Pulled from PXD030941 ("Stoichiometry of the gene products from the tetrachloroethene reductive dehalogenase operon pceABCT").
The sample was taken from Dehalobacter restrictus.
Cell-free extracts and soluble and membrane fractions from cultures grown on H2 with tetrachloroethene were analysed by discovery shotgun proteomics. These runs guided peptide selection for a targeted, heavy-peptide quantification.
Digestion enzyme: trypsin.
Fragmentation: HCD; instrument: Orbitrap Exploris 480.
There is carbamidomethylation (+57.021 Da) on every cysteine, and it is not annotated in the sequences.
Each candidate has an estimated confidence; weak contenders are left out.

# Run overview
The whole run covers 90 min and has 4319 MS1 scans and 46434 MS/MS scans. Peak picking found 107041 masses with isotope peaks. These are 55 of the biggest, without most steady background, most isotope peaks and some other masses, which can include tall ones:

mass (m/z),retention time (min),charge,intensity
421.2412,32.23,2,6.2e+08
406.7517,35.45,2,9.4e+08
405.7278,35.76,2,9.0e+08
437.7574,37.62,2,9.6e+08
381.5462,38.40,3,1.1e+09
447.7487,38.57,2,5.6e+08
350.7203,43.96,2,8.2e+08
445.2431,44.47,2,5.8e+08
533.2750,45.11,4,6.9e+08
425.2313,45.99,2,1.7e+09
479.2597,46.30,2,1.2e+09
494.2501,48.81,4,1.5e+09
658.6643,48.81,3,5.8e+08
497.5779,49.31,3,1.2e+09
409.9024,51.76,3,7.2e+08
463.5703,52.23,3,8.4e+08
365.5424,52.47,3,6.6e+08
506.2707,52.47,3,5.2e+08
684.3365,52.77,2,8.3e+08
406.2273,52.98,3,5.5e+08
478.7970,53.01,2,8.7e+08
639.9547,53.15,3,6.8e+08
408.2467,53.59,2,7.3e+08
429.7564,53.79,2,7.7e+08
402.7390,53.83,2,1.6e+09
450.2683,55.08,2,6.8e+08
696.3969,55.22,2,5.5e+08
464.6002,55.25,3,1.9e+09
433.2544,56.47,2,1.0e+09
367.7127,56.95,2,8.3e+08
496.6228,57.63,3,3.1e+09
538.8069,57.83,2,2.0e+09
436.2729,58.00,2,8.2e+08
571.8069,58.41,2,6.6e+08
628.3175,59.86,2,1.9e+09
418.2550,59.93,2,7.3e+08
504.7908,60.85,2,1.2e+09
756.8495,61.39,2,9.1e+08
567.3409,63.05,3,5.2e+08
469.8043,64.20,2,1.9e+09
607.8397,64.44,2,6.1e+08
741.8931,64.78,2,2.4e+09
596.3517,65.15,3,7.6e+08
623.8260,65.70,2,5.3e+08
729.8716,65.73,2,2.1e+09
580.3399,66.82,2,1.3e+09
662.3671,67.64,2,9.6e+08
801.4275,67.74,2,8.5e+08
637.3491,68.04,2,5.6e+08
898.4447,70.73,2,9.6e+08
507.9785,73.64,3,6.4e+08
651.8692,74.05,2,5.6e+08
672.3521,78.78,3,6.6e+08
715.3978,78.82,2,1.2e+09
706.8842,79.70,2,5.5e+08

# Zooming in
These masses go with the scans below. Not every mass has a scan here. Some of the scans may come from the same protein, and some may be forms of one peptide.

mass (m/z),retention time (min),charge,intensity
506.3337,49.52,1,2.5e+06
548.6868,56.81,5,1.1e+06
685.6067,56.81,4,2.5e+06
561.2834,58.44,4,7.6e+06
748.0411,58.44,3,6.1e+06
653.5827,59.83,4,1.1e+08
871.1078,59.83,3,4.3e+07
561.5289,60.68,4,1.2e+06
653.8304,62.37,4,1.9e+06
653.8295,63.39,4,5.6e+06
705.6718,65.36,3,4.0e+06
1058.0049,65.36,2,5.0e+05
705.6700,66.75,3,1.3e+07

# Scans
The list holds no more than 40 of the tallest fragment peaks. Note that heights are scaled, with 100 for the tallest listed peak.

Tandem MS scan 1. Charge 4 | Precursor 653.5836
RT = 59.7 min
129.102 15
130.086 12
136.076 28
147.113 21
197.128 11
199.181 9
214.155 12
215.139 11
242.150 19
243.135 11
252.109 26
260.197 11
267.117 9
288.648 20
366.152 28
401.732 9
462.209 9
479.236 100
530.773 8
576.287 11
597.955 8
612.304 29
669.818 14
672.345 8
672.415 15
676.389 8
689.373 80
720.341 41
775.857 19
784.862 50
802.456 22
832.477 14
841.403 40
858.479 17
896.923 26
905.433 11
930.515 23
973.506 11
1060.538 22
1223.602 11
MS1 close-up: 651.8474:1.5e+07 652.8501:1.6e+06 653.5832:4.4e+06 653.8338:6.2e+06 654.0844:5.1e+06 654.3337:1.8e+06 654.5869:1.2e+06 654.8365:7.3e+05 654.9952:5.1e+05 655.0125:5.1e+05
Likeliest peptide: NHNIPLLQIETDYSDADRQQIK (confidence 0.99)
Source protein: 2-hydroxyacyl-CoA dehydratase (GQ588_12615, A0A857DJ96)
Peak assignments:
y1-H2O: 129.102
y1-NH3: 130.086
imm Y: 136.076
y1: 147.113
int LQ-CO: 214.155
int IE-CO: 215.139
int LQ: 242.150
int IE: 243.135
b2: 252.109
y2: 260.197
b5++: 288.648
b3: 366.152
b7++: 401.732
b4-NH3: 462.209
b4: 479.236
y9++: 530.773
b5: 576.287
y10++: 612.304
y11++: 669.818
b6-NH3: 672.345
y5: 672.415
b6: 689.373
y12++: 720.341
y13-H2O++: 775.857
y13++: 784.862
b7: 802.456
y14++: 841.403
y7: 858.479
y15-NH3++: 896.923
y15++: 905.433
b8: 930.515
y8: 973.506
y9: 1060.538
y10: 1223.602

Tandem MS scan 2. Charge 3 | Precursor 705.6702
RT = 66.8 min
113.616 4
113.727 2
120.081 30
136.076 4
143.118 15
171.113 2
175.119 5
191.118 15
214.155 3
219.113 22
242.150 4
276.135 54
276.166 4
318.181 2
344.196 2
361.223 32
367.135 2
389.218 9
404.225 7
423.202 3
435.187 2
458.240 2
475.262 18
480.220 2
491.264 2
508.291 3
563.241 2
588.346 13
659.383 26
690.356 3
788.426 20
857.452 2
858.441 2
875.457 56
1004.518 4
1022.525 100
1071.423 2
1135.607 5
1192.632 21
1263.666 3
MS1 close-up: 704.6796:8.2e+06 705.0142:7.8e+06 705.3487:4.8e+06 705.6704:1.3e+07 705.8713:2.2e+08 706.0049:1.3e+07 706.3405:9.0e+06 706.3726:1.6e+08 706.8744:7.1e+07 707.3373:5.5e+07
Likeliest peptide: N(+0.98)HNIPLLQIETDYSDADR (confidence 0.35); else NHN(+0.98)IPLLQIETDYSDADR (confidence 0.30); else none of these (confidence 0.35)
Source protein: 2-hydroxyacyl-CoA dehydratase (GQ588_12615, A0A857DJ96), if the peptide is right
Peak assignments (first sequence):
imm Y: 136.076
y1: 175.119
b3: 367.135
b4: 480.220
y5: 563.241
b6: 690.356
y9: 1071.423

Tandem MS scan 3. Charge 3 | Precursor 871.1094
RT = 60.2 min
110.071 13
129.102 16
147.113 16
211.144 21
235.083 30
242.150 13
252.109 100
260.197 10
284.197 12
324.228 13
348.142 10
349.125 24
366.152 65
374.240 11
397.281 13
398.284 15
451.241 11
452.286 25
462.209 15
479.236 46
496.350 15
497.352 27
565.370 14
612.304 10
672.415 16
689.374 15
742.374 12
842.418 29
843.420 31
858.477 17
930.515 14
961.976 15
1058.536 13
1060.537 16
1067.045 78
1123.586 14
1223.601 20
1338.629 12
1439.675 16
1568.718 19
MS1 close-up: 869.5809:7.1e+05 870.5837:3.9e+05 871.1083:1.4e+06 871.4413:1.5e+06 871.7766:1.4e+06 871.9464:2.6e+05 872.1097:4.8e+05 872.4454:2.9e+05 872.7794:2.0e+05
Same neutral mass as scan 1, in a different charge state and at about the same time. The peaks in common include that scan's b8, y1, y2, y5, y7, y9, y10 and y10++.
Likeliest peptide: NHNIPLLQIETDYSDADRQQIK (confidence 0.99)
Source protein: 2-hydroxyacyl-CoA dehydratase (GQ588_12615, A0A857DJ96)
Peak assignments:
imm H: 110.071
y1-H2O: 129.102
y1: 147.113
int IP: 211.144
b2-NH3: 235.083
int LQ: 242.150
b2: 252.109
y2: 260.197
int IPL: 324.228
b3-H2O: 348.142
b3-NH3: 349.125
b3: 366.152
a4: 451.241
int PLLQ: 452.286
b4-NH3: 462.209
b4: 479.236
int PLLQI: 565.370
y10++: 612.304
y5: 672.415
b6: 689.374
y7: 858.477
b8: 930.515
y16++: 961.976
y18-NH3++: 1058.536
y9: 1060.537
y18++: 1067.045
y19++: 1123.586
y10: 1223.601
y11: 1338.629
y12: 1439.675
y13: 1568.718

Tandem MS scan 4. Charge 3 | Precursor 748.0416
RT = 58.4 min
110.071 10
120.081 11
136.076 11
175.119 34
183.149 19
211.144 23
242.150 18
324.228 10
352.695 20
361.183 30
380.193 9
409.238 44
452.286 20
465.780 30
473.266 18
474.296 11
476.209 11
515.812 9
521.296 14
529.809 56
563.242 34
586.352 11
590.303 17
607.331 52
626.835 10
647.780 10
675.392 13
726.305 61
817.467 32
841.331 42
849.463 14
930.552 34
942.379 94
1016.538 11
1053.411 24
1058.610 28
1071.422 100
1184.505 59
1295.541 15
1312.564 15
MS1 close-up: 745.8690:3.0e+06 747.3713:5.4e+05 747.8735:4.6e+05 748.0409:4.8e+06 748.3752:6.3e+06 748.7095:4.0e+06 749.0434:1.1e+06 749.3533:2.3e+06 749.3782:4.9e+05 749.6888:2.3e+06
Likeliest peptide: KNHNIPLLQIETDYSDADR (confidence 0.99)
Source protein: 2-hydroxyacyl-CoA dehydratase (GQ588_12615, A0A857DJ96)
Peak assignments:
imm H: 110.071
imm Y: 136.076
y1: 175.119
int IP-CO: 183.149
int IP: 211.144
int LQ: 242.150
int IPL: 324.228
b6++: 352.695
y3: 361.183
b7++: 409.238
int PLLQ: 452.286
b8++: 465.780
y4: 476.209
b9-NH3++: 521.296
b9++: 529.809
y5: 563.242
b10++: 586.352
b5-NH3: 590.303
b5: 607.331
y11-H2O++: 647.780
y6: 726.305
b7: 817.467
y7: 841.331
b8: 930.552
y8: 942.379
y9-H2O: 1053.411
b9: 1058.610
y9: 1071.422
y10: 1184.505
y11-NH3: 1295.541
y11: 1312.564

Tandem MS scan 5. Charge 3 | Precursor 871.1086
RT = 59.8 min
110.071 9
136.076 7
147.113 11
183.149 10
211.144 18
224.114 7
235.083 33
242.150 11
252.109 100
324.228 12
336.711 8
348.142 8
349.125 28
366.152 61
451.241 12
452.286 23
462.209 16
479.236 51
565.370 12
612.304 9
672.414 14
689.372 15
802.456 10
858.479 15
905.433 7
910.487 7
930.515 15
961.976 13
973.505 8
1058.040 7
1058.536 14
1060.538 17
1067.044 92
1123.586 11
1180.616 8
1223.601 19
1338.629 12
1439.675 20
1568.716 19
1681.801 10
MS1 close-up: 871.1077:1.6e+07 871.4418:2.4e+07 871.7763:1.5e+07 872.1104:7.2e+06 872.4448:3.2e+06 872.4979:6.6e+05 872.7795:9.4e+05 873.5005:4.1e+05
The same neutral mass as scan 1, in a different charge state and at about the same time. Recurring here: that scan's y1, y5, y7, y8, y9, y10, y10++ and y15++.
Likeliest peptide: NHNIPLLQIETDYSDADRQQIK (confidence 0.99)
Source protein: 2-hydroxyacyl-CoA dehydratase (GQ588_12615, A0A857DJ96)
Peak assignments:
imm H: 110.071
imm Y: 136.076
y1: 147.113
int IP-CO: 183.149
int IP: 211.144
a2: 224.114
b2-NH3: 235.083
int LQ: 242.150
b2: 252.109
int IPL: 324.228
y5++: 336.711
b3-H2O: 348.142
b3-NH3: 349.125
b3: 366.152
a4: 451.241
int PLLQ: 452.286
b4-NH3: 462.209
b4: 479.236
int PLLQI: 565.370
y10++: 612.304
y5: 672.414
b6: 689.372
b7: 802.456
y7: 858.479
y15++: 905.433
b8: 930.515
y16++: 961.976
y8: 973.505
y18-H2O++: 1058.040
y18-NH3++: 1058.536
y9: 1060.538
y18++: 1067.044
y19++: 1123.586
y20++: 1180.616
y10: 1223.601
y11: 1338.629
y12: 1439.675
y13: 1568.716
y14: 1681.801

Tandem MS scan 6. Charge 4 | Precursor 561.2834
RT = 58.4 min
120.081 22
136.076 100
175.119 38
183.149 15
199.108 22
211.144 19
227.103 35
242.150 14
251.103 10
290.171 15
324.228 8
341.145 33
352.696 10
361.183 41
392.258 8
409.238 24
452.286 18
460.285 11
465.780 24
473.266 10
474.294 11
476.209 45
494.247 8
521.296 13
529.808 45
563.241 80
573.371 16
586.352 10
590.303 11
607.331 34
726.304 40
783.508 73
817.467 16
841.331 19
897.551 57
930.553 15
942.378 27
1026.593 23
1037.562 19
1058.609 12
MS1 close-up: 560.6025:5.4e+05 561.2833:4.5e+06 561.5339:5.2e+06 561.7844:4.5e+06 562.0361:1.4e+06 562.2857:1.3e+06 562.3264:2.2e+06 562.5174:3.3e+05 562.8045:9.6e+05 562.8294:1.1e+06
Same neutral mass as scan 4, at another charge and at about the same time. Recurring here: scan 4's b10++, y1, y3, y4, y5, y6, y7 and y8.
Likeliest peptide: KNHNIPLLQIETDYSDADR (confidence 0.99)
Source protein: 2-hydroxyacyl-CoA dehydratase (GQ588_12615, A0A857DJ96)
Peak assignments:
imm Y: 136.076
y1: 175.119
int IP-CO: 183.149
int IP: 211.144
int LQ: 242.150
int YS: 251.103
int IPL: 324.228
b6++: 352.696
y3: 361.183
b7++: 409.238
int PLLQ: 452.286
b8++: 465.780
y4: 476.209
b4: 494.247
b9-NH3++: 521.296
b9++: 529.808
y5: 563.241
b10++: 586.352
b5-NH3: 590.303
b5: 607.331
y6: 726.304
b7: 817.467
y7: 841.331
b8: 930.553
y8: 942.378
b9: 1058.609

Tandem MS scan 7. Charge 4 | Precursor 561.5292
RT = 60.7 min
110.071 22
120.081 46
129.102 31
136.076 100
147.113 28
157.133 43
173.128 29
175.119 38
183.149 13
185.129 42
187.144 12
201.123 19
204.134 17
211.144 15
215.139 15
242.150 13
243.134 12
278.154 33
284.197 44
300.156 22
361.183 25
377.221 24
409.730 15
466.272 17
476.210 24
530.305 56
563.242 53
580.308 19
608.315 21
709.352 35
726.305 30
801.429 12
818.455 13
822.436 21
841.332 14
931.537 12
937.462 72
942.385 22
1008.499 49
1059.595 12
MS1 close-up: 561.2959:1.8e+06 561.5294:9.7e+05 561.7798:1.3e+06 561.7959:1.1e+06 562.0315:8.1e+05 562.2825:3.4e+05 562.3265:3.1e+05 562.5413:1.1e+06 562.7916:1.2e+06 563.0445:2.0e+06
Against scan 6, this peptide measures about 0.98 Da heavier. Recurring here: that scan's y1, y3, y4, y5, y6, y7 and y8. Moved by the same mass, divided by the ion's charge: scan 6's b5 to 608.315, b7 to 818.455, b7++ to 409.730, b8 to 931.537, b8++ to 466.272.
Likeliest peptide: KN(+0.98)HNIPLLQIETDYSDADR (confidence 0.50); else KNHN(+0.98)IPLLQIETDYSDADR (confidence 0.45)
Source protein: 2-hydroxyacyl-CoA dehydratase (GQ588_12615, A0A857DJ96)
Peak assignments (first sequence):
imm H: 110.071
imm Y: 136.076
y1: 175.119
int IP-CO: 183.149
int IP: 211.144
int IE-CO: 215.139
int LQ: 242.150
int IE: 243.134
y3: 361.183
b7++: 409.730
b8++: 466.272
y4: 476.210
b9++: 530.305
y5: 563.242
b5: 608.315
y6: 726.305
b7-NH3: 801.429
b7: 818.455
y7: 841.332
b8: 931.537
y8: 942.385
b9: 1059.595

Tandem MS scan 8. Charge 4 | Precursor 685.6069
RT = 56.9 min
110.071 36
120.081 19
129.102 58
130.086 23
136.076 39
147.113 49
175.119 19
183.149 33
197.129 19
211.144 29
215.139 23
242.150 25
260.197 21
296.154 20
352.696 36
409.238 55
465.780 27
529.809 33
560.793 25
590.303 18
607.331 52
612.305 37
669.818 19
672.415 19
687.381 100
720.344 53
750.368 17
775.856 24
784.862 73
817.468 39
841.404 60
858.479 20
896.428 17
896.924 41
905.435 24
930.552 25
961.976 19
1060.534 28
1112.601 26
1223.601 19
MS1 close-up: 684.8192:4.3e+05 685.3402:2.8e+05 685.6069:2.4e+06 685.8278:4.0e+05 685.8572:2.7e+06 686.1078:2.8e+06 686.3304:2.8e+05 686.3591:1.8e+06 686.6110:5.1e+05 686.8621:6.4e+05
Against scan 3, this peptide measures about 128.09 Da heavier. Recurring here: that scan's y1, y2, y5, y7, y9, y10, y10++ and y16++. Shifted by that mass: that scan's b4 to 607.331 (b5 here), b6 to 817.468 (b7 here).
Likeliest peptide: KNHNIPLLQIETDYSDADRQQIK (confidence 0.99)
Source protein: 2-hydroxyacyl-CoA dehydratase (GQ588_12615, A0A857DJ96)
Peak assignments:
imm H: 110.071
y1-H2O: 129.102
y1-NH3: 130.086
imm Y: 136.076
y1: 147.113
int IP-CO: 183.149
int IP: 211.144
int LQ: 242.150
y2: 260.197
b6++: 352.696
b7++: 409.238
b8++: 465.780
b9++: 529.809
b5-NH3: 590.303
b5: 607.331
y10++: 612.305
y11++: 669.818
y5: 672.415
y12++: 720.344
y13-H2O++: 775.856
y13++: 784.862
b7: 817.468
y14++: 841.404
y7: 858.479
y15-H2O++: 896.428
y15-NH3++: 896.924
y15++: 905.435
b8: 930.552
y16++: 961.976
y9: 1060.534
y10: 1223.601

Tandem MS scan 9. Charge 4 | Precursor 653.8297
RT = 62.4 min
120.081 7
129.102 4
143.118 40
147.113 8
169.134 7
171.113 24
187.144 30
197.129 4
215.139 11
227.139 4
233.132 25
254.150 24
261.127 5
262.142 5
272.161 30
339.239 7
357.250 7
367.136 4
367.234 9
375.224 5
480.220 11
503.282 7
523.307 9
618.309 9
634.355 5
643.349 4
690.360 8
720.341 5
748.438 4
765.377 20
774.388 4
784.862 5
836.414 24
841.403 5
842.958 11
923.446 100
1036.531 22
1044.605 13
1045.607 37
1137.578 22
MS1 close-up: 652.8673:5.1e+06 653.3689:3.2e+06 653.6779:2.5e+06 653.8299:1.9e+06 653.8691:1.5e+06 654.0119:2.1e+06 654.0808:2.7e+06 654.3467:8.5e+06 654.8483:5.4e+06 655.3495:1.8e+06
Relative to scan 3, the neutral mass is about 0.98 Da heavier. Recurring here: scan 3's y1. Shifted by that mass: scan 3's b3 to 367.136, b4 to 480.220, b6 to 690.360.
Likeliest peptide: N(+0.98)HNIPLLQIETDYSDADRQQIK (confidence 0.50); else NHN(+0.98)IPLLQIETDYSDADRQQIK (confidence 0.35)
Source protein: 2-hydroxyacyl-CoA dehydratase (GQ588_12615, A0A857DJ96)
Peak assignments (first sequence):
y1-H2O: 129.102
y1: 147.113
b3: 367.136
b4: 480.220
b6: 690.360
y12++: 720.341
y13++: 784.862
y14++: 841.403

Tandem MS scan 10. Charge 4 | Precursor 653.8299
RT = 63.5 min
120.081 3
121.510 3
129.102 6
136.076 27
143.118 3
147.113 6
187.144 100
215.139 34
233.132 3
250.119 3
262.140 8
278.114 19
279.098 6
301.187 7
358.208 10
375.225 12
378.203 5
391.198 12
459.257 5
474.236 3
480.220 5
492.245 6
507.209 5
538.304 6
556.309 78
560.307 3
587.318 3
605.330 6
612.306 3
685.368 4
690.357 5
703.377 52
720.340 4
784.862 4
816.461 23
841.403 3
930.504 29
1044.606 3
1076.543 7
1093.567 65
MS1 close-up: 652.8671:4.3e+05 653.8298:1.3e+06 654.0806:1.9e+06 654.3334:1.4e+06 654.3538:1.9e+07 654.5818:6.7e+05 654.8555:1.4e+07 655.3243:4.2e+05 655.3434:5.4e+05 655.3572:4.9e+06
Likeliest peptide: NHN(+0.98)IPLLQIETDYSDADRQQIK (confidence 0.45); else N(+0.98)HNIPLLQIETDYSDADRQQIK (confidence 0.40)
Source protein: 2-hydroxyacyl-CoA dehydratase (GQ588_12615, A0A857DJ96)
Peak assignments (first sequence):
y1-H2O: 129.102
imm Y: 136.076
y1: 147.113
b4: 480.220
b10++: 587.318
y10++: 612.306
b6: 690.357
y12++: 720.340
y13++: 784.862
y14++: 841.403

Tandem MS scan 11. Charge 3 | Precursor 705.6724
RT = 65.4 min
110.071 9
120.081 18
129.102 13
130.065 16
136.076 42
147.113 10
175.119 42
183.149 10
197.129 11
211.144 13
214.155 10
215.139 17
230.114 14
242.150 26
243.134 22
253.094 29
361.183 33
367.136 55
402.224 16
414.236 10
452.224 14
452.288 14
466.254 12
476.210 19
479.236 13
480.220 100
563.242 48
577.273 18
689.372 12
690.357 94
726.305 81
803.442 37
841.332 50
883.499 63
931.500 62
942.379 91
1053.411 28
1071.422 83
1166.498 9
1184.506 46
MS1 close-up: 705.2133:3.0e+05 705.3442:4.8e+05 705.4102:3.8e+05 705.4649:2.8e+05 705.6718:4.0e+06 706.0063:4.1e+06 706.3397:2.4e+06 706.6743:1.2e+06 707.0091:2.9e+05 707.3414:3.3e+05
Against scan 4, the neutral mass is about 127.11 Da lighter. Shared peaks include scan 4's y3, y4, y5, y6, y7, y8, y9 and y10. Shifted by that mass, divided by the ion's charge: that scan's b5 to 480.220 (b4 here), b7 to 690.357 (b6 here), b8 to 803.442 (b7 here), b8++ to 402.224 (b7++ here), b9 to 931.500 (b8 here).
Likeliest peptide: N(+0.98)HNIPLLQIETDYSDADR (confidence 0.90); else NHN(+0.98)IPLLQIETDYSDADR (confidence 0.05)
Source protein: 2-hydroxyacyl-CoA dehydratase (GQ588_12615, A0A857DJ96)
Peak assignments (first sequence):
imm H: 110.071
imm Y: 136.076
y1: 175.119
int IP-CO: 183.149
int IP: 211.144
int LQ-CO: 214.155
int IE-CO: 215.139
int LQ: 242.150
int IE: 243.134
b2: 253.094
y3: 361.183
b3: 367.136
b7++: 402.224
a4: 452.224
int PLLQ: 452.288
b8++: 466.254
y4: 476.210
b4: 480.220
y5: 563.242
b5: 577.273
b6: 690.357
y6: 726.305
b7: 803.442
y7: 841.332
b8: 931.500
y8: 942.379
y9-H2O: 1053.411
y9: 1071.422
y10-H2O: 1166.498
y10: 1184.506

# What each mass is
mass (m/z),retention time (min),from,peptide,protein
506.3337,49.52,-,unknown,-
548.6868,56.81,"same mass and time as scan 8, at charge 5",KNHNIPLLQIETDYSDADRQQIK,2-hydroxyacyl-CoA dehydratase (A0A857DJ96)
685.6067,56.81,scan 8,KNHNIPLLQIETDYSDADRQQIK,2-hydroxyacyl-CoA dehydratase (A0A857DJ96)
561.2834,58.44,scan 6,KNHNIPLLQIETDYSDADR,2-hydroxyacyl-CoA dehydratase (A0A857DJ96)
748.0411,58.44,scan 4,KNHNIPLLQIETDYSDADR,2-hydroxyacyl-CoA dehydratase (A0A857DJ96)
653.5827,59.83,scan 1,NHNIPLLQIETDYSDADRQQIK,2-hydroxyacyl-CoA dehydratase (A0A857DJ96)
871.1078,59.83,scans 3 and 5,NHNIPLLQIETDYSDADRQQIK,2-hydroxyacyl-CoA dehydratase (A0A857DJ96)
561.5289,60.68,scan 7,KN(+0.98)HNIPLLQIETDYSDADR (site uncertain),2-hydroxyacyl-CoA dehydratase (A0A857DJ96)
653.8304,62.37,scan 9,N(+0.98)HNIPLLQIETDYSDADRQQIK (site uncertain),2-hydroxyacyl-CoA dehydratase (A0A857DJ96)
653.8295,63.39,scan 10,NHN(+0.98)IPLLQIETDYSDADRQQIK (site uncertain),2-hydroxyacyl-CoA dehydratase (A0A857DJ96)
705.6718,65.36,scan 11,N(+0.98)HNIPLLQIETDYSDADR (site uncertain),2-hydroxyacyl-CoA dehydratase (A0A857DJ96)
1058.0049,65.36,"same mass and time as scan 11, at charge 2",N(+0.98)HNIPLLQIETDYSDADR (site uncertain),2-hydroxyacyl-CoA dehydratase (A0A857DJ96)
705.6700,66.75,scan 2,N(+0.98)HNIPLLQIETDYSDADR (only a guess),"2-hydroxyacyl-CoA dehydratase (A0A857DJ96), if the peptide is right"

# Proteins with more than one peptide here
- Scans 1, 3, 4, 5, 6, 7, 8, 9, 10 and 11: 4 peptides of 2-hydroxyacyl-CoA dehydratase (GQ588_12615, A0A857DJ96). These scans cover residues 348-370 of its 380 residues. Scan 2 may belong here too.